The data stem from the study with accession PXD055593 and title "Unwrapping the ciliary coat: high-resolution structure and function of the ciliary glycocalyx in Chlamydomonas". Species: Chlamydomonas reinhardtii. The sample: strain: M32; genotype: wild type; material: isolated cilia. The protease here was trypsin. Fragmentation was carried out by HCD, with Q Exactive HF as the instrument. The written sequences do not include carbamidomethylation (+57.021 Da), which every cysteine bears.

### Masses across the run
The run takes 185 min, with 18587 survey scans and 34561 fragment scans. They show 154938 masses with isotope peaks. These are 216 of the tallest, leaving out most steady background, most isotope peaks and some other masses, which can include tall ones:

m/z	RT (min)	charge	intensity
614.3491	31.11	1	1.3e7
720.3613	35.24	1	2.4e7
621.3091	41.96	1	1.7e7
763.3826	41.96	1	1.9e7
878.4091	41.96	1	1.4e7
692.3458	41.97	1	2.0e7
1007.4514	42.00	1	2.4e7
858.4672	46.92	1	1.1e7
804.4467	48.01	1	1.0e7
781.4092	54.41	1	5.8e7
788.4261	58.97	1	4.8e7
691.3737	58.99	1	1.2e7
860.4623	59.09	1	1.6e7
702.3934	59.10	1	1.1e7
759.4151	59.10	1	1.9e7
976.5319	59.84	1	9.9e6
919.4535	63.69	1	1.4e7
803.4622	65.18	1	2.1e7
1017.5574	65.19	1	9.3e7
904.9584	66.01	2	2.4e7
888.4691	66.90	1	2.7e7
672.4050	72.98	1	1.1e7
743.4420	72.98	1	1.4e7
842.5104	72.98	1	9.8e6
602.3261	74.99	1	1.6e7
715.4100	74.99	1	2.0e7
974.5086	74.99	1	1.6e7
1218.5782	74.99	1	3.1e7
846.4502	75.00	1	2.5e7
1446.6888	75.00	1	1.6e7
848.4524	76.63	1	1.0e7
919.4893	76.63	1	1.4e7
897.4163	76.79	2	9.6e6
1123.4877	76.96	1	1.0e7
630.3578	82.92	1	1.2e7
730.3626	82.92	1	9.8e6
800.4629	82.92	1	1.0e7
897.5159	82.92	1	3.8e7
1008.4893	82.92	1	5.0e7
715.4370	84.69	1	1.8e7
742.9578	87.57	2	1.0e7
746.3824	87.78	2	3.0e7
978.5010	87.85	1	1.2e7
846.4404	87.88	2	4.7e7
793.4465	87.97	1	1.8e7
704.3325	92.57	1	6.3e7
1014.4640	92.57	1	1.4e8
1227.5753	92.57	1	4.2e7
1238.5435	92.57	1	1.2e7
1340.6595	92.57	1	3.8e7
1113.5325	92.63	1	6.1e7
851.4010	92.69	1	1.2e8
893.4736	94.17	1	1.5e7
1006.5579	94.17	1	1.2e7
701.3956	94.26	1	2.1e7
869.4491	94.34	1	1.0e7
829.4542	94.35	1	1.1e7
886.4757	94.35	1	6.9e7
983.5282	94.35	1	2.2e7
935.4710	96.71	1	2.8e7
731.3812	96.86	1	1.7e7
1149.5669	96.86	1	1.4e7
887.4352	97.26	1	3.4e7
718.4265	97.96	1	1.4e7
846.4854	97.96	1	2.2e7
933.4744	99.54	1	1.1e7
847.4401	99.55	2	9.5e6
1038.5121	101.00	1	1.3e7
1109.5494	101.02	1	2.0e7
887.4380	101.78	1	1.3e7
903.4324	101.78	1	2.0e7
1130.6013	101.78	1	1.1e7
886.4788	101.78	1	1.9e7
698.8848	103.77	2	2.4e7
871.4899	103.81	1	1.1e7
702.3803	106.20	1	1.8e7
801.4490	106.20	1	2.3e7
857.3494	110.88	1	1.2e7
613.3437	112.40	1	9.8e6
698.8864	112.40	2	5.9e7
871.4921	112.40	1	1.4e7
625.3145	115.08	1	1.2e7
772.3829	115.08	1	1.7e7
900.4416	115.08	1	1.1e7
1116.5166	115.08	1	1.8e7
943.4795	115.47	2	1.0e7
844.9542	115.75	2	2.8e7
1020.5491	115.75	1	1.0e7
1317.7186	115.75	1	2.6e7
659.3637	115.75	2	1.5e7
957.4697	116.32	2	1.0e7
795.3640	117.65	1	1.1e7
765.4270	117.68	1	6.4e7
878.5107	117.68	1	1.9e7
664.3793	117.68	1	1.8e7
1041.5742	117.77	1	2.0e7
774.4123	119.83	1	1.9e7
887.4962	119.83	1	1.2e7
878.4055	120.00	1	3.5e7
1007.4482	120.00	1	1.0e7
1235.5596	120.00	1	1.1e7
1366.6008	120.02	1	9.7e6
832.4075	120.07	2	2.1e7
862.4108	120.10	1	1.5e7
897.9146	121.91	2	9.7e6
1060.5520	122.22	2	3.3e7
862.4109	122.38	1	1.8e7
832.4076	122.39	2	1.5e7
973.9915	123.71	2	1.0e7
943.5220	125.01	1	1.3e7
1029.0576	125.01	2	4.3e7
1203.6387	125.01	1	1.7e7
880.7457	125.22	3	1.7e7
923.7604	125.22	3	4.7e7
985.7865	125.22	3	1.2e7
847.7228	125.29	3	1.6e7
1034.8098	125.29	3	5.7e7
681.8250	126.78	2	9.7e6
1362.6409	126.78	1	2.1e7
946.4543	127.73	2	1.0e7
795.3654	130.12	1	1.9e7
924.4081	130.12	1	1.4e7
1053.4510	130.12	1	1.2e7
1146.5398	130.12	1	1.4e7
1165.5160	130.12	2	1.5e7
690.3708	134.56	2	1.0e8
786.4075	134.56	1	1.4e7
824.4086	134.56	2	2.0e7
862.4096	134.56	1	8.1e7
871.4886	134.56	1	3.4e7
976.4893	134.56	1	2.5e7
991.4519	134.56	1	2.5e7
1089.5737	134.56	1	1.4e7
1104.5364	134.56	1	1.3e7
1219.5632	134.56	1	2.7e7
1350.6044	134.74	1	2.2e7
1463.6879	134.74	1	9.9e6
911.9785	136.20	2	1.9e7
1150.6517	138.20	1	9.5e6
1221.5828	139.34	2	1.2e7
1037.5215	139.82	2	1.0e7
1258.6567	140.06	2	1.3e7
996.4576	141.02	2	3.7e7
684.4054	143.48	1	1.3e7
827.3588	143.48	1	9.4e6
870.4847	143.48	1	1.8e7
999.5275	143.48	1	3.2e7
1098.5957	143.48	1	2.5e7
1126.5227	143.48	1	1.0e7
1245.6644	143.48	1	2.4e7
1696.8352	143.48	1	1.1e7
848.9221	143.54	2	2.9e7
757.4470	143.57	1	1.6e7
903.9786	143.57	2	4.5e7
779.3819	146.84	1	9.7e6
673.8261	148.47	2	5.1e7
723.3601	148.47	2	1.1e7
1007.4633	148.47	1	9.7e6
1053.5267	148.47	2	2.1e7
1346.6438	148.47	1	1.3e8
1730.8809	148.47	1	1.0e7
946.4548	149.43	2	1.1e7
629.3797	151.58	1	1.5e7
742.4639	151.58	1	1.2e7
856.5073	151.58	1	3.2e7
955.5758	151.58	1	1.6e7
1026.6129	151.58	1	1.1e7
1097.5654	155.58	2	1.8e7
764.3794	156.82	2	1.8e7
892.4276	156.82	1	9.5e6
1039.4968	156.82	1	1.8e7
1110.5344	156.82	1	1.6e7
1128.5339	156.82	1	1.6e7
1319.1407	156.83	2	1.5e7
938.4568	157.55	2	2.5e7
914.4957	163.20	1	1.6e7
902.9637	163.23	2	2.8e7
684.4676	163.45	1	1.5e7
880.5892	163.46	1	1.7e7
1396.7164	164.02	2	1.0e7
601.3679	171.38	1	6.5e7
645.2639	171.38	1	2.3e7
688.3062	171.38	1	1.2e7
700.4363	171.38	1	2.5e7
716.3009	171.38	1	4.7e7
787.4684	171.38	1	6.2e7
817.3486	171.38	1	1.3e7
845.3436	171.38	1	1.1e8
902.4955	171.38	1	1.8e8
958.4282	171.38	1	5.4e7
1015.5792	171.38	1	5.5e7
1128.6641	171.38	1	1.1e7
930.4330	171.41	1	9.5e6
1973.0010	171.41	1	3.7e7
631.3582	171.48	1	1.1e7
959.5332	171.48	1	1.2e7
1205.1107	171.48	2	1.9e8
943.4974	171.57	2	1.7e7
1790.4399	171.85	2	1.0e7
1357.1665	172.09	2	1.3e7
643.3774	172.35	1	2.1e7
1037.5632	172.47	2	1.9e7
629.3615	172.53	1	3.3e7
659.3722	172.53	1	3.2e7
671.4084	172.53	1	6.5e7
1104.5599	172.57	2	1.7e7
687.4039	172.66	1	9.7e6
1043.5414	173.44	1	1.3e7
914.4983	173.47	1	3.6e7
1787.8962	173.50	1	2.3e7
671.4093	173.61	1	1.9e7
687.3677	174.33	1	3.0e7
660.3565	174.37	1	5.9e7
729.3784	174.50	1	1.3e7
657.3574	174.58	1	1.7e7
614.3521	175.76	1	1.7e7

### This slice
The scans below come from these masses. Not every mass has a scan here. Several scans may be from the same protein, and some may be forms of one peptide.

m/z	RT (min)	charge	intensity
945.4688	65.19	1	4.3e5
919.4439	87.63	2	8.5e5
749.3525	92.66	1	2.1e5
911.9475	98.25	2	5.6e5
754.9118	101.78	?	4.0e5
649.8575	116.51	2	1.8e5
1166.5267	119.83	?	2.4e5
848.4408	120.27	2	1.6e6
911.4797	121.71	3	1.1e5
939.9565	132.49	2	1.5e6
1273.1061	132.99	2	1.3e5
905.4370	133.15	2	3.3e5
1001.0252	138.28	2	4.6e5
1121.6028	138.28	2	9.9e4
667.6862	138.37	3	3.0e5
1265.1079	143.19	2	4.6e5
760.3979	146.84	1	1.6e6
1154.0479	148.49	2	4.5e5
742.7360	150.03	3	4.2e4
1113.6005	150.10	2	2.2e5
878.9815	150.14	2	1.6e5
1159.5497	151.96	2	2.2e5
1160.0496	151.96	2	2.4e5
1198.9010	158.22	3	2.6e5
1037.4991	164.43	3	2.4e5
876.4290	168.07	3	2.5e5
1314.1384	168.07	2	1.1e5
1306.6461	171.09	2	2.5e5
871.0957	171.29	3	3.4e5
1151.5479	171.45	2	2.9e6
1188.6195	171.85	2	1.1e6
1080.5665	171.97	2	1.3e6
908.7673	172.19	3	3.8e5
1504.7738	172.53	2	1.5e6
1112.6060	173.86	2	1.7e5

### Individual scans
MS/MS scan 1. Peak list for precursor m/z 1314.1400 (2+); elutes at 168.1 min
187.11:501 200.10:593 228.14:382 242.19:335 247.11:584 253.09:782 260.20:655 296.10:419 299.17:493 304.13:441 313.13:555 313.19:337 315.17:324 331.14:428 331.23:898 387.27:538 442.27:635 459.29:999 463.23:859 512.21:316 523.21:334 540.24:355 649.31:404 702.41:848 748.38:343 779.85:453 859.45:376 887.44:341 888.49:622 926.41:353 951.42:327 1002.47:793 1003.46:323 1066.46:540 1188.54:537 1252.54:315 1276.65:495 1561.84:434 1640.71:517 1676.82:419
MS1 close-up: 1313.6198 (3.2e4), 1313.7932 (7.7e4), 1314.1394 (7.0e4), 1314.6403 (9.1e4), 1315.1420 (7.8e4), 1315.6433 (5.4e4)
Fragment ions:
| m/z | ion |
|---|---|
| 260.20 | y2 |
| 331.23 | y3 |
| 459.29 | y4 |
| 702.41 | y7 |
| 888.49 | y8 |
| 1276.65 | y12 |
| 1676.82 | y15 |
| 247.11 | b2 |
| 304.13 | b3 |
| 1066.46 | b10 |
| 1252.54 | b11 |
| 1640.71 | b15 |
| 242.19 | y2-H2O |
| 442.27 | y4-NH3 |
| 887.44 | b9-CH4SO |
| 1002.47 | b10-CH4SO |
| 1188.54 | b11-CH4SO |
| 187.11 | int. VS |
| 200.10 | int. QA |
| 228.14 | int. VQ |
| 253.09 | int. HD |
| 299.17 | int. VQA |
| 313.13 | int. WGS-H2O |
| 313.19 | int. QAL |
| 315.17 | int. SVQ |
| 331.14 | int. WGS |
| 649.31 | int. PLHDW |
| 748.38 | int. PLHDWV |
Match: VM[+15.9949]GADNPLHDWVSDSVWGSVQALK
How sure: 0.99
Also possible: nothing close
From: Dynein beta chain, flagellar outer arm (ODA4, Q39565)

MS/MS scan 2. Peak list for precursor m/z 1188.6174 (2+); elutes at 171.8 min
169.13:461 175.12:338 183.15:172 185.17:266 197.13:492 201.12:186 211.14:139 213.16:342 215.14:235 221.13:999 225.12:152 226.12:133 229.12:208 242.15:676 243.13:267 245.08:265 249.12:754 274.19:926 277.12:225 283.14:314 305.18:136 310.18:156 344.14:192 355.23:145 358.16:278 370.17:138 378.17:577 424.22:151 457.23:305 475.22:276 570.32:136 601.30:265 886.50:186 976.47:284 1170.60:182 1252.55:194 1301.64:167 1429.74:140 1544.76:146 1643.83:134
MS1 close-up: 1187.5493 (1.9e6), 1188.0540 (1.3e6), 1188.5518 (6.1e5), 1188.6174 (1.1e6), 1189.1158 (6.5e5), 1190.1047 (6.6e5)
Fragment ions:
| m/z | ion |
|---|---|
| 175.12 | y1 |
| 274.19 | y2 |
| 1252.55 | y10 |
| 213.16 | b2 |
| 570.32 | b5 |
| 601.30 | y5-CH4SO |
| 976.47 | y8-CH4SO |
| 1301.64 | y11-CH4SO |
| 1429.74 | y12-CH4SO |
| 1544.76 | y13-CH4SO |
| 1643.83 | y14-CH4SO |
| 185.17 | a2 |
Match: LVLDEVVDKLPDIFDM[+15.9949]EDVR
How sure: 0.90
Also possible: nothing close
From: Dynein beta chain, flagellar outer arm (ODA4, Q39565)

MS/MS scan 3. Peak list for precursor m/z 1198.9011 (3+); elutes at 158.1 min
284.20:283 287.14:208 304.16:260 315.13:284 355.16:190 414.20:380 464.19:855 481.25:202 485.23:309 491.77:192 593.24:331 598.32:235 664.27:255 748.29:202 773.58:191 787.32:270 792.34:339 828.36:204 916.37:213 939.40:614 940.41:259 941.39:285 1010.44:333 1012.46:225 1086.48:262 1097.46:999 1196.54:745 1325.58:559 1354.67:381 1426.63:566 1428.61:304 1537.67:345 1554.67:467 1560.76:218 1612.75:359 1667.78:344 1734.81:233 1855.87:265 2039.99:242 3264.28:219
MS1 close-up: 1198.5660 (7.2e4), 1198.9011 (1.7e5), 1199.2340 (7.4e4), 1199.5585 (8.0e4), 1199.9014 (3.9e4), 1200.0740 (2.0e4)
Fragment ions:
| m/z | ion |
|---|---|
| 304.16 | y2 |
| 464.19 | y3 |
| 593.24 | y4 |
| 664.27 | y5 |
| 792.34 | y6 |
| 939.40 | y7 |
| 1010.44 | y8 |
| 1097.46 | y9 |
| 1196.54 | y10 |
| 1325.58 | y11 |
| 1426.63 | y12 |
| 1554.67 | y13 |
| 1667.78 | y14 |
| 284.20 | b3 |
| 598.32 | b6 |
| 1354.67 | b13 |
| 1612.75 | b15 |
| 1855.87 | b18 |
| 2039.99 | b20 |
| 287.14 | y2-NH3 |
| 1537.67 | y13-NH3 |
| 315.13 | int. DQA |
| 414.20 | int. VDQA |
Match: AIVDQAVEAGREDEEAATALQTEVSAFQAECER isolated at M+1
How sure: 0.99
Also possible: nothing close
From: Dynein beta chain, flagellar outer arm (ODA4, Q39565)

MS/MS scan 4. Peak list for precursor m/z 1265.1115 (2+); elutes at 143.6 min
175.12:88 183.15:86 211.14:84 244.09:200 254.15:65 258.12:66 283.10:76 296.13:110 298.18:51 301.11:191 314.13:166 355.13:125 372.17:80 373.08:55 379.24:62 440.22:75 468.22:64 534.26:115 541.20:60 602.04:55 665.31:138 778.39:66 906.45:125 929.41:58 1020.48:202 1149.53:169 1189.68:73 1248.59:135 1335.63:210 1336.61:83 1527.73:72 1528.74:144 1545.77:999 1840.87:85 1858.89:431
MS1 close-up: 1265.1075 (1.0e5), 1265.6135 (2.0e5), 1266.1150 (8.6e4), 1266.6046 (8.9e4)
Fragment ions:
| m/z | ion |
|---|---|
| 175.12 | y1 |
| 534.26 | y5 |
| 665.31 | y6 |
| 778.39 | y7 |
| 906.45 | y9 |
| 1020.48 | y10 |
| 1149.53 | y11 |
| 1248.59 | y12 |
| 1335.63 | y13 |
| 1545.77 | y15 |
| 1858.89 | y18 |
| 258.12 | b2 |
| 372.17 | b3 |
| 1528.74 | y15-NH3 |
| 1840.87 | y18-H2O |
| 541.20 | b5-NH3 |
| 183.15 | int. LP-CO |
| 211.14 | int. LP |
| 244.09 | int. NE |
| 283.10 | int. NEG-H2O |
| 296.13 | int. PTD-H2O |
| 298.18 | int. PLS |
| 301.11 | int. NEG |
| 314.13 | int. PTD |
Match: WANEGLPTDPLSVENGAIMSNASR
How sure: 0.99
Also possible: nothing close
From: Dynein beta chain, flagellar outer arm (ODA4, Q39565)

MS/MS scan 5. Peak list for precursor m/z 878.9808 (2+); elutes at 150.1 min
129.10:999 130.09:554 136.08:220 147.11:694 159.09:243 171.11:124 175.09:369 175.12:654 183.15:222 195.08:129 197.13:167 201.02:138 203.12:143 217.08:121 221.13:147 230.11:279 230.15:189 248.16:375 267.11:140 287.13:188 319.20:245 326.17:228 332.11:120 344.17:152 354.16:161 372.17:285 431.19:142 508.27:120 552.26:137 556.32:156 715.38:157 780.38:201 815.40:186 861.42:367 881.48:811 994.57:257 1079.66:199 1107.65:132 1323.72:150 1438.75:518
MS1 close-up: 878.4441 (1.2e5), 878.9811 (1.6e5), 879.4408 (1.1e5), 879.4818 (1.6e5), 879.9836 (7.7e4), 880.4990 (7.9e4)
Fragment ions:
| m/z | ion |
|---|---|
| 147.11 | y1 |
| 248.16 | y2 |
| 319.20 | y3 |
| 230.11 | b2 |
| 287.13 | b3 |
| 556.32 | b5 |
| 881.48 | b8 |
| 994.57 | b9 |
| 1107.65 | b10 |
| 1323.72 | b12 |
| 1438.75 | b13 |
| 129.10 | y1-H2O |
| 130.09 | y1-NH3 |
| 230.15 | y2-H2O |
| 1079.66 | a10 |
| 171.11 | int. GI |
| 217.08 | int. TD |
| 326.17 | int. PLD |
| 332.11 | int. TDD |
Match: TQGIRPLDLLTDDATK
How sure: 0.99
Also possible: nothing close
From: Dynein beta chain, flagellar outer arm (ODA4, Q39565)

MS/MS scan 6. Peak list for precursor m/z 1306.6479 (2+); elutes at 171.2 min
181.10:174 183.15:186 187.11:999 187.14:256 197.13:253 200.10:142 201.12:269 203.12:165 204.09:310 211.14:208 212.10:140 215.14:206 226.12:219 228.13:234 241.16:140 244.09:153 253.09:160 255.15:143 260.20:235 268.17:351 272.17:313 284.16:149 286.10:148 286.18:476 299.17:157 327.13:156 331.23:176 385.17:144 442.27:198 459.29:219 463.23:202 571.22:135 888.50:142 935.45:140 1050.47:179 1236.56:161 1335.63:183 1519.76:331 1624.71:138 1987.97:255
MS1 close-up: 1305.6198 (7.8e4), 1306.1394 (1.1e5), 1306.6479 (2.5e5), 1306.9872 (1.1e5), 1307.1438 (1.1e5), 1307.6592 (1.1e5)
Fragment ions:
| m/z | ion |
|---|---|
| 260.20 | y2 |
| 331.23 | y3 |
| 459.29 | y4 |
| 888.50 | y8 |
| 935.45 | b9 |
| 1050.47 | b10 |
| 1236.56 | b11 |
| 1335.63 | b12 |
| 1624.71 | b15 |
| 442.27 | y4-NH3 |
| 571.22 | b6-NH3 |
| 203.12 | a2 |
| 244.09 | int. GAD |
| 299.17 | int. VQA |
| 327.13 | int. DNP |
| 463.23 | int. PLHD |
Match: VMGADNPLHDWVSDSVWGSVQALK isolated at M+1
How sure: 0.90
Also possible: nothing close
From: Dynein beta chain, flagellar outer arm (ODA4, Q39565)

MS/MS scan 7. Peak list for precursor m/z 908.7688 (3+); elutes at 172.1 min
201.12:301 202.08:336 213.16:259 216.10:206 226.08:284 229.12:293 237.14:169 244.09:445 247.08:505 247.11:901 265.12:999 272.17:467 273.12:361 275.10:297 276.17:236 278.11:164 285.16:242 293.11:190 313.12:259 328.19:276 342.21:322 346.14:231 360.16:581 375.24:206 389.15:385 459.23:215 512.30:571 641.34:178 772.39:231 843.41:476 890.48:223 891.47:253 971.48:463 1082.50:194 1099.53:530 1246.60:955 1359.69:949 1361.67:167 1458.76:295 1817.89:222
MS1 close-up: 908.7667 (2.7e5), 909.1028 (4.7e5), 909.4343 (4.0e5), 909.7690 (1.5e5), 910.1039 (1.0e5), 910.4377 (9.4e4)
Fragment ions:
| m/z | ion |
|---|---|
| 276.17 | y2 |
| 375.24 | y3 |
| 512.30 | y4 |
| 641.34 | y5 |
| 772.39 | y6 |
| 843.41 | y7 |
| 971.48 | y8 |
| 1099.53 | y9 |
| 1246.60 | y10 |
| 1359.69 | y11 |
| 1458.76 | y12 |
| 1817.89 | y15 |
| 293.11 | b2 |
| 1082.50 | y9-NH3 |
| 275.10 | b2-H2O |
| 389.15 | b3-H2O |
| 265.12 | a2 |
| 201.12 | int. VT |
| 202.08 | int. SN |
| 213.16 | int. LV |
| 216.10 | int. NE-CO |
| 226.08 | int. NE-H2O |
| 229.12 | int. DL |
| 237.14 | int. HV |
| 244.09 | int. NE |
| 247.08 | int. MD |
| 273.12 | int. SNA |
| 278.11 | int. YN |
| 285.16 | int. NAV |
| 346.14 | int. VMD |
| 360.16 | int. MDL |
| 459.23 | int. VMDL |
Match: EYNESNAVMDLVLFQQAMEHVTR
How sure: 0.99
Also possible: nothing close
From: Dynein beta chain, flagellar outer arm (ODA4, Q39565)

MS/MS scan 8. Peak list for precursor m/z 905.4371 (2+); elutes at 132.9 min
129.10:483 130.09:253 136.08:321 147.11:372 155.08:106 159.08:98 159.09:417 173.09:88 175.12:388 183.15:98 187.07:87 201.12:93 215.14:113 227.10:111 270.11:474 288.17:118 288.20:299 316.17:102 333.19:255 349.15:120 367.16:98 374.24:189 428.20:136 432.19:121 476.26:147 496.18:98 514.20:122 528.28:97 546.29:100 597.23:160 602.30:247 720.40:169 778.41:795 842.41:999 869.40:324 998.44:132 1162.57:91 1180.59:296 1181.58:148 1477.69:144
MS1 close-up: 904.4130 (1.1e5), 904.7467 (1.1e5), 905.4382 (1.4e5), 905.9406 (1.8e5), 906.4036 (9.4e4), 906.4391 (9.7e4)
Fragment ions:
| m/z | ion |
|---|---|
| 147.11 | y1 |
| 333.19 | y2 |
| 602.30 | y5 |
| 528.28 | b4 |
| 869.40 | b7 |
| 998.44 | b8 |
| 1477.69 | b13 |
| 129.10 | y1-H2O |
| 130.09 | y1-NH3 |
| 316.17 | y2-NH3 |
| 215.14 | a2 |
| 270.11 | int. PGD |
| 159.09 | Imm-W |
Match: ELERPEDEPLPGDWK
How sure: 0.90
Also possible: nothing close
From: Dynein beta chain, flagellar outer arm (ODA4, Q39565)

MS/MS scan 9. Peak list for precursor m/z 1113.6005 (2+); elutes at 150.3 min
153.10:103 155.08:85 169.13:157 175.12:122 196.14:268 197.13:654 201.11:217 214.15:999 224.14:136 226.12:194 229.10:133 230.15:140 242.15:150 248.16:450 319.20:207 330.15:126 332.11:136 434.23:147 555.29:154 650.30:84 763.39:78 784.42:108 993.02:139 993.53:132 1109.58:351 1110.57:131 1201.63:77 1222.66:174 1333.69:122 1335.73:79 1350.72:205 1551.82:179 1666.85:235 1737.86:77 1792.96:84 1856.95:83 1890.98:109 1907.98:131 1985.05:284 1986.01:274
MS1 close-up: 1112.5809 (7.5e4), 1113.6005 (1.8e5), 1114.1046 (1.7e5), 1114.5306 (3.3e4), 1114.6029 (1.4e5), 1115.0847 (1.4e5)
Compared with scan 5, the neutral mass is about 469.24 Da heavier. Recurring here: scan 5's y2 and y3. Shifted by that mass: scan 5's b8 to 1350.72 (b12 here), b12 to 1792.96 (b16 here), b13 to 1907.98 (b17 here).
Fragment ions:
| m/z | ion |
|---|---|
| 248.16 | y2 |
| 319.20 | y3 |
| 434.23 | y4 |
| 650.30 | y6 |
| 763.39 | y7 |
| 1201.63 | y11 |
| 1985.05 | y18 |
| 993.02 | y18++ |
| 242.15 | b2 |
| 1350.72 | b12 |
| 1792.96 | b16 |
| 1907.98 | b17 |
| 230.15 | y2-H2O |
| 224.14 | b2-H2O |
| 1333.69 | b12-NH3 |
| 1890.98 | b17-NH3 |
| 214.15 | a2 |
| 201.11 | int. PM-CO |
| 229.10 | int. PM |
| 330.15 | int. PMT |
| 332.11 | int. TDD |
Match: QIPMTQGIRPLDLLTDDATK
How sure: 0.90
Also possible: nothing close
From: Dynein beta chain, flagellar outer arm (ODA4, Q39565)

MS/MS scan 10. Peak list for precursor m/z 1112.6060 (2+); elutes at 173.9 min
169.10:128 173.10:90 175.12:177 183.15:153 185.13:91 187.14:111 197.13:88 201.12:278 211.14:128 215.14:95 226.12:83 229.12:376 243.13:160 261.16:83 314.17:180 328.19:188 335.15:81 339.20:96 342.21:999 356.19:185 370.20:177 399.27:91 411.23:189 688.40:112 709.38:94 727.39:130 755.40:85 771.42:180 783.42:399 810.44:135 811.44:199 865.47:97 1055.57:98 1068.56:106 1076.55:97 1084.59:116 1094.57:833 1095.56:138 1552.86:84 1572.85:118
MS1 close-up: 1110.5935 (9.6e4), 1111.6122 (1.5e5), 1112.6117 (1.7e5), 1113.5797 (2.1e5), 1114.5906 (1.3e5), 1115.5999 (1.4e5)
Fragment ions:
| m/z | ion |
|---|---|
| 261.16 | y2 |
| 688.40 | y6 |
| 1552.86 | y15 |
| 229.12 | b2 |
| 342.21 | b3 |
| 201.12 | a2 |
| 314.17 | int. LEA |
| 411.23 | int. AEPI |
Match: DLLEAEPIIAQAEAALNSLNK isolated at M+1
How sure: 0.35
Also possible: PLSGTPLGAAAAM[+15.9949]RRPGSAALSR, probability 0.10
The fragments do not clearly separate these candidates.
From: Dynein beta chain, flagellar outer arm (ODA4, Q39565), if the peptide is right

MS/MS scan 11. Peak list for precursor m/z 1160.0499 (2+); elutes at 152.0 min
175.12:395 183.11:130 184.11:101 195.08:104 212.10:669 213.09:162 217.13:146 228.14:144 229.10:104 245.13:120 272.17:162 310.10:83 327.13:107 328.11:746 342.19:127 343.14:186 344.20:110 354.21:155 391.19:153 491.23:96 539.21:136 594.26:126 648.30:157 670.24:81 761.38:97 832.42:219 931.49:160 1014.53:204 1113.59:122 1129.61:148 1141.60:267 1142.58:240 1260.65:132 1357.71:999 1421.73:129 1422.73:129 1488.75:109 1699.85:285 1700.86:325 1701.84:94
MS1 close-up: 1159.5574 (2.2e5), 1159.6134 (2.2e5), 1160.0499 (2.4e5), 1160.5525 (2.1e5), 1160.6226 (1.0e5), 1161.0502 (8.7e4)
Fragment ions:
| m/z | ion |
|---|---|
| 175.12 | y1 |
| 391.19 | y3 |
| 648.30 | y5 |
| 761.38 | y6 |
| 832.42 | y7 |
| 931.49 | y8 |
| 1421.73 | y12 |
| 228.14 | b2 |
| 1014.53 | y9-CH4SO |
| 1113.59 | y10-CH4SO |
| 1357.71 | y12-CH4SO |
| 1488.75 | y13-CH4SO |
| 1699.85 | y15-CH4SO |
| 1422.73 | y12 iso1 |
| 1700.86 | y15-CH4SO iso1 |
Match: INPDDPNMPFVM[+15.9949]VAIQESER isolated at M+1
How sure: 0.80
Also possible: nothing close
From: Dynein beta chain, flagellar outer arm (ODA4, Q39565), if the peptide is right

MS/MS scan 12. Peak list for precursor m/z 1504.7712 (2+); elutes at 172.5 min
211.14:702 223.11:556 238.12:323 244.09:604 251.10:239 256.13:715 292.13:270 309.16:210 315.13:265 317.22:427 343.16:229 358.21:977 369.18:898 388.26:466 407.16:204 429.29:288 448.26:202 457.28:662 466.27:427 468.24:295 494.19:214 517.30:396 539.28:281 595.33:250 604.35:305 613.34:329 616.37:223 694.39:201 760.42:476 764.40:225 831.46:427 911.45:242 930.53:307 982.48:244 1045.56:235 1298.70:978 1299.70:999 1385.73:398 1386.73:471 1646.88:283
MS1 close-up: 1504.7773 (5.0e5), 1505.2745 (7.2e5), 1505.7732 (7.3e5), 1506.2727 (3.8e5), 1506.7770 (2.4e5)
Fragment ions:
| m/z | ion |
|---|---|
| 317.22 | y3 |
| 388.26 | y4 |
| 517.30 | y5 |
| 616.37 | y6 |
| 760.42 | y8 |
| 831.46 | y9 |
| 930.53 | y10 |
| 1045.56 | y11 |
| 1298.70 | y14 |
| 1385.73 | y15 |
| 251.10 | b2 |
| 494.19 | b4 |
| 223.11 | a2 |
| 238.12 | int. ASP-H2O |
| 256.13 | int. ASP |
| 315.13 | int. QDA |
| 343.16 | int. SPGT |
| 358.21 | int. PIF |
| 369.18 | int. PGVD |
| 407.16 | int. YQD |
| 457.28 | int. PIFV |
| 466.27 | int. PGTPI |
| 468.24 | int. PGVDV |
| 539.28 | int. PGVDVA |
| 604.35 | int. PIFVF |
| 613.34 | int. PGTPIF |
| 1299.70 | y14 iso1 |
| 1386.73 | y15 iso1 |
Match: SYQDASPGTPIFVFLSPGVDVAGSVEALGK
How sure: 0.90
Also possible: nothing close
From: Dynein beta chain, flagellar outer arm (ODA4, Q39565)

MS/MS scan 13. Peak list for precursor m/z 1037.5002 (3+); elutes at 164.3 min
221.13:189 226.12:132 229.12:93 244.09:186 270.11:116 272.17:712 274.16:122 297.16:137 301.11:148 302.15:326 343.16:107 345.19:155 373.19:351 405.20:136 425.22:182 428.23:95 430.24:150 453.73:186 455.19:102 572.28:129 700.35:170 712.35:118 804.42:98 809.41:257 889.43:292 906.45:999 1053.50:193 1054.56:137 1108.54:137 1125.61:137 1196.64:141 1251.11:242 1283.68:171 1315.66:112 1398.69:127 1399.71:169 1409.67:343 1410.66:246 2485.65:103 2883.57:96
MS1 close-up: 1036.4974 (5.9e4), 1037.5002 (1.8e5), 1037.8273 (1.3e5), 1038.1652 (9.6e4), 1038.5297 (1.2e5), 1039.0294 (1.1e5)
Fragment ions:
| m/z | ion |
|---|---|
| 712.35 | y6 |
| 809.41 | y7 |
| 405.20 | y7++ |
| 906.45 | y8 |
| 453.73 | y8++ |
| 1108.54 | y10 |
| 1409.67 | y13 |
| 804.42 | b7 |
| 889.43 | y8-NH3 |
| 274.16 | b2-H2O |
| 301.11 | int. NEG |
| 302.15 | int. FPG |
| 343.16 | int. VNE |
| 373.19 | int. PGFA |
Match: KYVNEGLLDNMEFFPGFAMPPNTANHR isolated at M+1
How sure: 0.55
Also possible: nothing close
From: Dynein beta chain, flagellar outer arm (ODA4, Q39565), if the peptide is right

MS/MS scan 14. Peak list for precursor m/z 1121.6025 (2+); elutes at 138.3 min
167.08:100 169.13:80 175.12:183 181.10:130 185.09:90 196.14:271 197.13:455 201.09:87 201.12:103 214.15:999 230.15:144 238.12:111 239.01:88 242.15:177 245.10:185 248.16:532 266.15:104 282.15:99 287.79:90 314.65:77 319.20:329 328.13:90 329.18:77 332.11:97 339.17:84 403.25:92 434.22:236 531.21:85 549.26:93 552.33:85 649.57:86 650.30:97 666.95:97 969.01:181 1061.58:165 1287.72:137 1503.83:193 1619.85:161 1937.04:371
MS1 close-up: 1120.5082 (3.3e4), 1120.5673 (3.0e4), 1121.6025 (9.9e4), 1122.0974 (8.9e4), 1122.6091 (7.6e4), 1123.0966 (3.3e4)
Relative to scan 9, this peptide measures about 16.00 Da heavier. Recurring here: that scan's b2, y2, y3, y4 and y6.
Fragment ions:
| m/z | ion |
|---|---|
| 248.16 | y2 |
| 319.20 | y3 |
| 434.22 | y4 |
| 549.26 | y5 |
| 650.30 | y6 |
| 242.15 | b2 |
| 230.15 | y2-H2O |
| 1937.04 | y18-CH4SO |
| 214.15 | a2 |
| 332.11 | int. TDD |
Match: QIPM[+15.9949]TQGIRPLDLLTDDATK
How sure: 0.90
Also possible: nothing close
From: Dynein beta chain, flagellar outer arm (ODA4, Q39565)

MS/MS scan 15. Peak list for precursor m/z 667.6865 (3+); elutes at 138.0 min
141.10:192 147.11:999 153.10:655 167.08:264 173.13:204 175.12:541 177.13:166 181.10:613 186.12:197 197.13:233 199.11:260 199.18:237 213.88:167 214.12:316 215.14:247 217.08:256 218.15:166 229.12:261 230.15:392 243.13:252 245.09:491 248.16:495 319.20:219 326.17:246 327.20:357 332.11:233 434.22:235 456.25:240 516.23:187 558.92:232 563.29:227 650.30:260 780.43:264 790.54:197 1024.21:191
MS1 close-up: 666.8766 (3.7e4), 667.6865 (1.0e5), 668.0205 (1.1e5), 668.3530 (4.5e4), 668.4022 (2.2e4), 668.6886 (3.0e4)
Compared with scan 14, the neutral mass is about 241.15 Da lighter. The peaks in common include scan 14's y2, y3, y4 and y6.
Fragment ions:
| m/z | ion |
|---|---|
| 147.11 | y1 |
| 248.16 | y2 |
| 319.20 | y3 |
| 434.22 | y4 |
| 650.30 | y6 |
| 245.09 | b2 |
| 563.29 | b10++ |
| 230.15 | y2-H2O |
| 181.10 | b2-CH4SO |
| 326.17 | int. PLD |
| 332.11 | int. TDD |
Match: PM[+15.9949]TQGIRPLDLLTDDATK
How sure: 0.90
Also possible: nothing close
From: Dynein beta chain, flagellar outer arm (ODA4, Q39565)

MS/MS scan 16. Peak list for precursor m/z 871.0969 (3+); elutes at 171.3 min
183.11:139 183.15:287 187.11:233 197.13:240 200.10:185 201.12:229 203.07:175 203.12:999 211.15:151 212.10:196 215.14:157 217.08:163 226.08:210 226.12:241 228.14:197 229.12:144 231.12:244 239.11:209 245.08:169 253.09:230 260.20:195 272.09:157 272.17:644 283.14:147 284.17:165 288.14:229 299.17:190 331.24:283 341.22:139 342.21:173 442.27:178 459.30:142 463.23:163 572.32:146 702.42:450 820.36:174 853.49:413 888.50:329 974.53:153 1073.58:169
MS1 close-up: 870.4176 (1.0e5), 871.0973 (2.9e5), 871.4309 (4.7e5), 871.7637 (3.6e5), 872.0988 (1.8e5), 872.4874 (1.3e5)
Compared with scan 1, the neutral mass is about 16.00 Da lighter. Shared peaks include that scan's y2, y3, y4, y7 and y8. Moved by the same mass: scan 1's b2 to 231.12, b3 to 288.14.
Fragment ions:
| m/z | ion |
|---|---|
| 260.20 | y2 |
| 331.24 | y3 |
| 459.30 | y4 |
| 702.42 | y7 |
| 888.50 | y8 |
| 231.12 | b2 |
| 288.14 | b3 |
| 442.27 | y4-NH3 |
| 203.12 | a2 |
| 299.17 | int. VQA |
| 463.23 | int. PLHD |
Match: VMGADNPLHDWVSDSVWGSVQALK
How sure: 0.90
Also possible: nothing close
From: Dynein beta chain, flagellar outer arm (ODA4, Q39565)

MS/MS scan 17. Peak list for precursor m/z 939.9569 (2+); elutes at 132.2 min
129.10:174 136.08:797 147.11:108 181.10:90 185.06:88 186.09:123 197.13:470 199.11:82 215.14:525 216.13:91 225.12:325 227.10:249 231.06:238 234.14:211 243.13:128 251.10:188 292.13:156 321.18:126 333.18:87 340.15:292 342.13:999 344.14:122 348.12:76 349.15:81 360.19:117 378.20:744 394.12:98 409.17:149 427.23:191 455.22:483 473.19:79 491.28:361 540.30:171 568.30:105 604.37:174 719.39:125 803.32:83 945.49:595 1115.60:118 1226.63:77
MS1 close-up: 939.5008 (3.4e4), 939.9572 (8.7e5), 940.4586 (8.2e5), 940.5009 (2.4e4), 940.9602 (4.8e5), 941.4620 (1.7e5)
Fragment ions:
| m/z | ion |
|---|---|
| 147.11 | y1 |
| 234.14 | y2 |
| 321.18 | y3 |
| 378.20 | y4 |
| 491.28 | y5 |
| 604.37 | y6 |
| 719.39 | y7 |
| 945.49 | y9 |
| 1115.60 | y11 |
| 243.13 | b2 |
| 473.19 | b4 |
| 129.10 | y1-H2O |
| 216.13 | y2-H2O |
| 360.19 | y4-H2O |
| 1226.63 | y12-NH3 |
| 225.12 | b2-H2O |
| 340.15 | b3-H2O |
| 803.32 | b7-H2O |
| 215.14 | a2 |
| 186.09 | int. QG |
| 199.11 | int. PE-CO |
| 227.10 | int. PE |
| 231.06 | int. DD |
| 292.13 | int. YQ |
| 342.13 | int. PED |
| 344.14 | int. LDD |
| 349.15 | int. YQG |
| 394.12 | int. DDY |
| 568.30 | int. PEDLI |
| 136.08 | Imm-Y |
Match: ELDDYQGLPEDLIGSSK
How sure: 0.99
Also possible: nothing close
From: Dynein beta chain, flagellar outer arm (ODA4, Q39565)

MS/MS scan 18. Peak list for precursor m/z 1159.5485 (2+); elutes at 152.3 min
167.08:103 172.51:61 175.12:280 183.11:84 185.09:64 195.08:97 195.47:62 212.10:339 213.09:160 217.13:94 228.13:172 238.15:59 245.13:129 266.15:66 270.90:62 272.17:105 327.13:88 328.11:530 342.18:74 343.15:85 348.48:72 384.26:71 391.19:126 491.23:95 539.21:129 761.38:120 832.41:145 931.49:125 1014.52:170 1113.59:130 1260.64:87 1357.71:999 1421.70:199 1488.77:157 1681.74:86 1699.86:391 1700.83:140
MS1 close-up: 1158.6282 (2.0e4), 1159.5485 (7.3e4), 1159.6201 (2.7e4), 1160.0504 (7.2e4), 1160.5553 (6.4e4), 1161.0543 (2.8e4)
Fragment ions:
| m/z | ion |
|---|---|
| 175.12 | y1 |
| 391.19 | y3 |
| 761.38 | y6 |
| 832.41 | y7 |
| 1421.70 | y12 |
| 228.13 | b2 |
| 1014.52 | y9-CH4SO |
| 1113.59 | y10-CH4SO |
| 1357.71 | y12-CH4SO |
Match: INPDDPNMPFVM[+15.9949]VAIQESER
How sure: 0.85
Also possible: nothing close
From: Dynein beta chain, flagellar outer arm (ODA4, Q39565)

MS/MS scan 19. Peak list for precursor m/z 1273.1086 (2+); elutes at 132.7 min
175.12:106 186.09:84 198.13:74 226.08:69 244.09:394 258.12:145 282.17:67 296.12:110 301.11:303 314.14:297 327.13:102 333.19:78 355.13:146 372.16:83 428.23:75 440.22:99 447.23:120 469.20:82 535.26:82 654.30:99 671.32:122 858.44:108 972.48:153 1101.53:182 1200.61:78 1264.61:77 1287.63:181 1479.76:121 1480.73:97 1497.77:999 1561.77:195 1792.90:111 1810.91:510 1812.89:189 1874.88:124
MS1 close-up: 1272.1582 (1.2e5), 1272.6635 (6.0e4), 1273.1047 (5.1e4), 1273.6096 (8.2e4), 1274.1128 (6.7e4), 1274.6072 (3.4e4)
Against scan 4, this peptide measures about 15.99 Da heavier. Recurring here: that scan's b2 and y1. Moved by the same mass: that scan's y12 to 1264.61, y15 to 1561.77, y18 to 1874.88.
Fragment ions:
| m/z | ion |
|---|---|
| 175.12 | y1 |
| 333.19 | y3 |
| 447.23 | y4 |
| 1264.61 | y12 |
| 1561.77 | y15 |
| 1874.88 | y18 |
| 258.12 | b2 |
| 671.32 | b6 |
| 858.44 | y9-CH4SO |
| 1101.53 | y11-CH4SO |
| 1287.63 | y13-CH4SO |
| 1497.77 | y15-CH4SO |
| 654.30 | b6-NH3 |
Match: WANEGLPTDPLSVENGAIM[+15.9949]SNASR
How sure: 0.90
Also possible: nothing close
From: Dynein beta chain, flagellar outer arm (ODA4, Q39565)

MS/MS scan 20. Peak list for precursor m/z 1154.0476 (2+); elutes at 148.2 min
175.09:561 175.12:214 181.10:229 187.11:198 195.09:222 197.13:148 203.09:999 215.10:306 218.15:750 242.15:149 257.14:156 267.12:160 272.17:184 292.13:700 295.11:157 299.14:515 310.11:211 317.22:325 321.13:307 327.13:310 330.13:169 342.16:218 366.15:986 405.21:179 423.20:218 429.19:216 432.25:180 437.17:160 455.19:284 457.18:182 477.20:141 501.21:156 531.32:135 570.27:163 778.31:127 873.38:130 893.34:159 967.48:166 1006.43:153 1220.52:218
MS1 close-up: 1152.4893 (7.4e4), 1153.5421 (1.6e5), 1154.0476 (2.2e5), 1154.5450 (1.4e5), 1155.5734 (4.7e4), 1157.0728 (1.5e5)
Fragment ions:
| m/z | ion |
|---|---|
| 218.15 | y2 |
| 317.22 | y3 |
| 432.25 | y4 |
| 531.32 | y5 |
| 967.48 | y9 |
| 203.09 | b2 |
| 366.15 | b3 |
| 175.09 | a2 |
| 310.11 | int. DGH |
| 330.13 | int. DVD |
| 342.16 | int. GHF |
| 405.21 | int. YQI |
| 423.20 | int. IDGH |
| 429.19 | int. GHFS |
| 437.17 | int. SSFD |
| 455.19 | int. YYQ |
| 457.18 | int. DGHF |
| 477.20 | int. FDVD |
Match: AMYYQIIDGHFSSFDVDVAK isolated at M+1
How sure: 0.85
Also possible: nothing close
From: Dynein beta chain, flagellar outer arm (ODA4, Q39565)

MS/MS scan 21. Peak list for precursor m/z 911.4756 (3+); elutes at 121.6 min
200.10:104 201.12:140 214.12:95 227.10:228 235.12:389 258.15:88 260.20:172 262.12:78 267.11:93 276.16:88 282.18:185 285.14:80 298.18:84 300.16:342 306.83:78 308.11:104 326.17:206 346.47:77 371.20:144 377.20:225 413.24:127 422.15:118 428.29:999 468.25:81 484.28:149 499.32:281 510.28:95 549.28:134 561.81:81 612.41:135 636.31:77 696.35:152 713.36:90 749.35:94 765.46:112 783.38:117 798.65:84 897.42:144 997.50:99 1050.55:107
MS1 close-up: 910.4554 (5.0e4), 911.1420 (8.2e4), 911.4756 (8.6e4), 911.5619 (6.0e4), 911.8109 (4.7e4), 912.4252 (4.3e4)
Fragment ions:
| m/z | ion |
|---|---|
| 276.16 | y2 |
| 377.20 | y3 |
| 636.31 | y5 |
| 783.38 | y6 |
| 897.42 | y7 |
| 201.12 | b2 |
| 549.28 | b5 |
| 696.35 | b6 |
| 1050.55 | b9 |
| 258.15 | y2-H2O |
| 300.16 | int. EVA |
| 326.17 | int. PEV |
| 371.20 | int. EVAA |
| 422.15 | int. NFC |
| 468.25 | int. PEVAA |
| 510.28 | int. PHFK |
Match: LSNPHFKPEVAAQTTLVNFCVTEK isolated at M+2
How sure: 0.85
Also possible: nothing close
From: Dynein beta chain, flagellar outer arm (ODA4, Q39565)

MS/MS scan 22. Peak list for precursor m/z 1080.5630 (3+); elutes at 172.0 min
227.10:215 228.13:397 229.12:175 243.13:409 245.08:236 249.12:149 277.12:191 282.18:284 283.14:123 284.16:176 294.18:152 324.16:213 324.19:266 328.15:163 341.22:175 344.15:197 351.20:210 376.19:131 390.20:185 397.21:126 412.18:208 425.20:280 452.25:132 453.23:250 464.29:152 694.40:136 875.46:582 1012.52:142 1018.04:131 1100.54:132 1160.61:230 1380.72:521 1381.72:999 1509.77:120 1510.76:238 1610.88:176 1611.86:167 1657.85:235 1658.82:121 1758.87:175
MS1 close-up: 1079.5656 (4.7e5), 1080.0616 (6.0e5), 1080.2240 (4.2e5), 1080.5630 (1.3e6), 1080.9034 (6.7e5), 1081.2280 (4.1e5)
Fragment ions:
| m/z | ion |
|---|---|
| 294.18 | y2 |
| 351.20 | y3 |
| 464.29 | y4 |
| 875.46 | y8 |
| 1012.52 | y9 |
| 1610.88 | y15 |
| 1018.04 | y19++ |
| 228.13 | b2 |
| 341.22 | b3 |
| 324.19 | b3-NH3 |
| 452.25 | b4-H2O |
| 453.23 | b4-NH3 |
| 282.18 | int. PLA |
| 283.14 | int. PNA |
| 324.16 | int. PPE |
| 328.15 | int. PET |
| 344.15 | int. DEV |
| 376.19 | int. FID |
| 390.20 | int. LEF |
| 412.18 | int. PNAE |
| 425.20 | int. PPET |
Match: QVLEFIDEVMPPETPLAFGLHPNAEIGFK isolated at M+1
How sure: 0.90
Also possible: nothing close
From: Dynein beta chain, flagellar outer arm (ODA4, Q39565)

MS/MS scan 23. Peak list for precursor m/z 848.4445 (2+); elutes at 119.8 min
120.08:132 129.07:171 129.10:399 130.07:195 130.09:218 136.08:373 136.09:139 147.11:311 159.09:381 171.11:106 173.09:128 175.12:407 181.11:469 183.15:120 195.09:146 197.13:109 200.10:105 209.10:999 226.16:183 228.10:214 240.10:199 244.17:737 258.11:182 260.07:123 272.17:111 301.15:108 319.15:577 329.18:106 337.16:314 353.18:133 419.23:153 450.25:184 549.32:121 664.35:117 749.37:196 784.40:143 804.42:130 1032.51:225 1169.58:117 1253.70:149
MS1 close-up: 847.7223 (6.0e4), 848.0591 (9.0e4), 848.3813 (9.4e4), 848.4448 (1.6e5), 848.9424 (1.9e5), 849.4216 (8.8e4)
Fragment ions:
| m/z | ion |
|---|---|
| 147.11 | y1 |
| 244.17 | y2 |
| 209.10 | b2 |
| 337.16 | b3 |
| 450.25 | b4 |
| 549.32 | b5 |
| 664.35 | b6 |
| 129.10 | y1-H2O |
| 130.09 | y1-NH3 |
| 226.16 | y2-H2O |
| 319.15 | b3-H2O |
| 181.11 | a2 |
| 173.09 | int. TA |
| 200.10 | int. AQ |
| 159.09 | Imm-W |
Match: HAQLVDWTAELSTPK
How sure: 0.99
Also possible: nothing close
From: Dynein beta chain, flagellar outer arm (ODA4, Q39565)

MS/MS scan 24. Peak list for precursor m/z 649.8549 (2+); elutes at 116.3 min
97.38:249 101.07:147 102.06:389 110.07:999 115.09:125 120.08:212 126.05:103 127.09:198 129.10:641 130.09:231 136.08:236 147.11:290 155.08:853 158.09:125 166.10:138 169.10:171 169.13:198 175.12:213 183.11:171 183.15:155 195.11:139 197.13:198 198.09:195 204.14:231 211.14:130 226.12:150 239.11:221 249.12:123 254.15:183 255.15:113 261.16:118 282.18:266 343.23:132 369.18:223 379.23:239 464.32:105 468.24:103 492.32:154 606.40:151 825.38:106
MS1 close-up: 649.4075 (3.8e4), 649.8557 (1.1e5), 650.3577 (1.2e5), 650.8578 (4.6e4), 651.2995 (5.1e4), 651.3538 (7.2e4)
Fragment ions:
| m/z | ion |
|---|---|
| 147.11 | y1 |
| 204.14 | y2 |
| 155.08 | b2 |
| 254.15 | b3 |
| 369.18 | b4 |
| 468.24 | b5 |
| 129.10 | y1-H2O |
| 130.09 | y1-NH3 |
| 127.09 | a2 |
| 102.06 | Imm-E |
Match: PGVDVAGSVEALGK
How sure: 0.90
Also possible: nothing close
From: Dynein beta chain, flagellar outer arm (ODA4, Q39565)

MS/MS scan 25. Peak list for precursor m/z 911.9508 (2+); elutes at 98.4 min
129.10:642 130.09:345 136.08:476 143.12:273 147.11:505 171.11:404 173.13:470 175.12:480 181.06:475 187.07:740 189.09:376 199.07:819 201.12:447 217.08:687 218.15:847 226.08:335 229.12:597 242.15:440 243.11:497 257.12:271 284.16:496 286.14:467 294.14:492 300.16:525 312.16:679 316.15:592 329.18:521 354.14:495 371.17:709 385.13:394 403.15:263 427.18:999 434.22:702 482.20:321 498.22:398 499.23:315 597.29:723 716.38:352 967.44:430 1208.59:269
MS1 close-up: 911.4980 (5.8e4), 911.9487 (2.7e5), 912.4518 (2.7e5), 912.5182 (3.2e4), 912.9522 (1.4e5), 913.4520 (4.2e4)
Fragment ions:
| m/z | ion |
|---|---|
| 147.11 | y1 |
| 218.15 | y2 |
| 434.22 | y4 |
| 597.29 | y5 |
| 967.44 | y8 |
| 1208.59 | y10 |
| 217.08 | b2 |
| 129.10 | y1-H2O |
| 130.09 | y1-NH3 |
| 201.12 | y2-NH3 |
| 329.18 | y3-H2O |
| 199.07 | b2-H2O |
| 312.16 | b3-H2O |
| 427.18 | b4-H2O |
| 498.22 | b5-H2O |
| 189.09 | a2 |
| 143.12 | int. AV-CO |
| 171.11 | int. AV |
| 187.07 | int. DA |
| 229.12 | int. ID |
| 242.15 | int. LQ |
| 243.11 | int. QN |
| 257.12 | int. QQ |
| 286.14 | int. DAV |
| 300.16 | int. IDA |
| 316.15 | int. SID |
| 371.17 | int. QNQ |
| 136.08 | Imm-Y |
Match: ESIDAVLQNQQYSEAK
How sure: 0.90
Also possible: nothing close
From: Dynein light chain Tctex1 (CHLRE_01g004250v5, O64980)

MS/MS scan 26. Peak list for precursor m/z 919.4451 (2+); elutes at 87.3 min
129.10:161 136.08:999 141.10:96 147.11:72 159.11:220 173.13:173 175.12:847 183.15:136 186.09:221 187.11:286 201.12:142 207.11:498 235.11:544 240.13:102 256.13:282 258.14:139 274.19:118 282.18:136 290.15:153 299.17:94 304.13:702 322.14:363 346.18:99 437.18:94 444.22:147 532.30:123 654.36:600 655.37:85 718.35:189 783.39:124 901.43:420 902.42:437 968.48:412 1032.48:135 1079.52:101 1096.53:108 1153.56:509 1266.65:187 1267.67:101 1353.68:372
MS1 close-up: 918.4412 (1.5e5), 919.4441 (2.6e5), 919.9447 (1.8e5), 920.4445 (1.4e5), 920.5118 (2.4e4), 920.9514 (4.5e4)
Fragment ions:
| m/z | ion |
|---|---|
| 175.12 | y1 |
| 290.15 | y2 |
| 437.18 | y3 |
| 718.35 | y6 |
| 1032.48 | y9 |
| 235.11 | b2 |
| 322.14 | b3 |
| 444.22 | y4-CH4SO |
| 654.36 | y6-CH4SO |
| 968.48 | y9-CH4SO |
| 1096.53 | y10-CH4SO |
| 1153.56 | y11-CH4SO |
| 1266.65 | y12-CH4SO |
| 1353.68 | y13-CH4SO |
| 304.13 | b3-H2O |
| 207.11 | a2 |
| 159.11 | int. SV-CO |
| 173.13 | int. SL-CO |
| 186.09 | int. GQ |
| 187.11 | int. SV |
| 201.12 | int. SL |
| 240.13 | int. ASV-H2O |
| 258.14 | int. ASV |
| 282.18 | int. PIA |
| 299.17 | int. LGQ |
| 136.08 | Imm-Y |
Match: YASVSLGQGQEPIAM[+15.9949]DR
How sure: 0.90
Also possible: nothing close
From: Dynein beta chain, flagellar outer arm (ODA4, Q39565)

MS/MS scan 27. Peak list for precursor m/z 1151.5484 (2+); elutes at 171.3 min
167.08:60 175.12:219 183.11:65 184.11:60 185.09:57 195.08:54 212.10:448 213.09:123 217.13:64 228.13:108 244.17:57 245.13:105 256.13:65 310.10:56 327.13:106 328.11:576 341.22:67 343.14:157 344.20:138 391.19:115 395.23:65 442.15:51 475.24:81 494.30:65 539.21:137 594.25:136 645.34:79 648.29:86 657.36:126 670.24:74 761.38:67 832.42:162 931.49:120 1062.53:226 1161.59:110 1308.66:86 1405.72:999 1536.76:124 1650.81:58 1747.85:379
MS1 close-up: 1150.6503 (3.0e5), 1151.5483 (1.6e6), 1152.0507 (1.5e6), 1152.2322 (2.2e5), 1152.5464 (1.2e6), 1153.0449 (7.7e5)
Relative to scan 18, the neutral mass is about 16.00 Da lighter. Recurring here: that scan's b2, y1, y3, y6 and y7. Shifted by that mass: that scan's y12 to 1405.72.
Fragment ions:
| m/z | ion |
|---|---|
| 175.12 | y1 |
| 391.19 | y3 |
| 648.29 | y5 |
| 761.38 | y6 |
| 832.42 | y7 |
| 931.49 | y8 |
| 1062.53 | y9 |
| 1161.59 | y10 |
| 1308.66 | y11 |
| 1405.72 | y12 |
| 1536.76 | y13 |
| 1650.81 | y14 |
| 1747.85 | y15 |
| 228.13 | b2 |
| 184.11 | int. NP-CO |
| 185.09 | int. PD-CO |
| 212.10 | int. NP |
| 213.09 | int. PD |
| 217.13 | int. PF-CO |
| 245.13 | int. PF |
| 327.13 | int. NPD |
| 328.11 | int. PDD |
| 343.14 | int. PNM |
| 344.20 | int. PFV |
| 475.24 | int. MPFV |
| 539.21 | int. PDDPN |
| 645.34 | int. PFVMVA |
Match: INPDDPNMPFVMVAIQESER
How sure: 0.99
Also possible: nothing close
From: Dynein beta chain, flagellar outer arm (ODA4, Q39565)

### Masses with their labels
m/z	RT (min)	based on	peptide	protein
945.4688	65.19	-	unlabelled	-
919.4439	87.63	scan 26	YASVSLGQGQEPIAM[+15.9949]DR	ODA4
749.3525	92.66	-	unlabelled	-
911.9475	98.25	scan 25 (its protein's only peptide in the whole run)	ESIDAVLQNQQYSEAK	Dynein light chain Tctex1 (O64980) (rests on one peptide)
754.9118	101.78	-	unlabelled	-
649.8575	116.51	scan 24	PGVDVAGSVEALGK	ODA4
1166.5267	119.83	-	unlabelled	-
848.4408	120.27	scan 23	HAQLVDWTAELSTPK	ODA4
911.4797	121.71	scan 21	LSNPHFKPEVAAQTTLVNFCVTEK isolated at M+2	ODA4
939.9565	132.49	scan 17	ELDDYQGLPEDLIGSSK	ODA4
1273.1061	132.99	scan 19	WANEGLPTDPLSVENGAIM[+15.9949]SNASR	ODA4
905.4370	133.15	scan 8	ELERPEDEPLPGDWK	ODA4
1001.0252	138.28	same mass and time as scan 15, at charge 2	PM[+15.9949]TQGIRPLDLLTDDATK	ODA4
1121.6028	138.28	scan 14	QIPM[+15.9949]TQGIRPLDLLTDDATK	ODA4
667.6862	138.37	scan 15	PM[+15.9949]TQGIRPLDLLTDDATK	ODA4
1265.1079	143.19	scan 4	WANEGLPTDPLSVENGAIMSNASR	ODA4
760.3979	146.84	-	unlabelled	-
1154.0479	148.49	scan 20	AMYYQIIDGHFSSFDVDVAK isolated at M+1	ODA4
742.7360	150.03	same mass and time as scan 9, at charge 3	QIPMTQGIRPLDLLTDDATK	ODA4
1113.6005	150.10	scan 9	QIPMTQGIRPLDLLTDDATK	ODA4
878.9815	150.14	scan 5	TQGIRPLDLLTDDATK	ODA4
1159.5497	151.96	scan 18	INPDDPNMPFVM[+15.9949]VAIQESER	ODA4
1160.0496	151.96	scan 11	INPDDPNMPFVM[+15.9949]VAIQESER isolated at M+1 (uncertain)	ODA4, if the peptide is right
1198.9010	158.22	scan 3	AIVDQAVEAGREDEEAATALQTEVSAFQAECER isolated at M+1	ODA4
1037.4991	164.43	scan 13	KYVNEGLLDNMEFFPGFAMPPNTANHR isolated at M+1 (uncertain)	ODA4, if the peptide is right
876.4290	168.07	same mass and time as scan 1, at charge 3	VM[+15.9949]GADNPLHDWVSDSVWGSVQALK	ODA4
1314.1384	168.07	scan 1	VM[+15.9949]GADNPLHDWVSDSVWGSVQALK	ODA4
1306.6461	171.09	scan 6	VMGADNPLHDWVSDSVWGSVQALK isolated at M+1	ODA4
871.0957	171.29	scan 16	VMGADNPLHDWVSDSVWGSVQALK	ODA4
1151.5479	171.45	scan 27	INPDDPNMPFVMVAIQESER	ODA4
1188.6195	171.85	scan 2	LVLDEVVDKLPDIFDM[+15.9949]EDVR	ODA4
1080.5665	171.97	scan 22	QVLEFIDEVMPPETPLAFGLHPNAEIGFK isolated at M+1	ODA4
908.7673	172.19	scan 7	EYNESNAVMDLVLFQQAMEHVTR	ODA4
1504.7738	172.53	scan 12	SYQDASPGTPIFVFLSPGVDVAGSVEALGK	ODA4
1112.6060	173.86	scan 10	DLLEAEPIIAQAEAALNSLNK isolated at M+1 (only a guess)	ODA4, if the peptide is right

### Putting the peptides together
- Scans 1, 2, 3, 4, 5, 6, 7, 8, 9, 12, 14, 15, 16, 17, 18, 19, 20, 21, 22, 23, 24, 26 and 27: 18 peptides of Dynein beta chain, flagellar outer arm (ODA4, Q39565). These scans cover residues 2677-2696, 2841-2863, 3170-3202, 3468-3487, 3490-3513, 3612-3635, 3853-3893, 3900-3914, 3960-3989, 4000-4016, 4240-4268, 4301-4320, 4323-4342 and 4409-4423 of its 4568 residues. Scans 10, 11 and 13 may belong here too.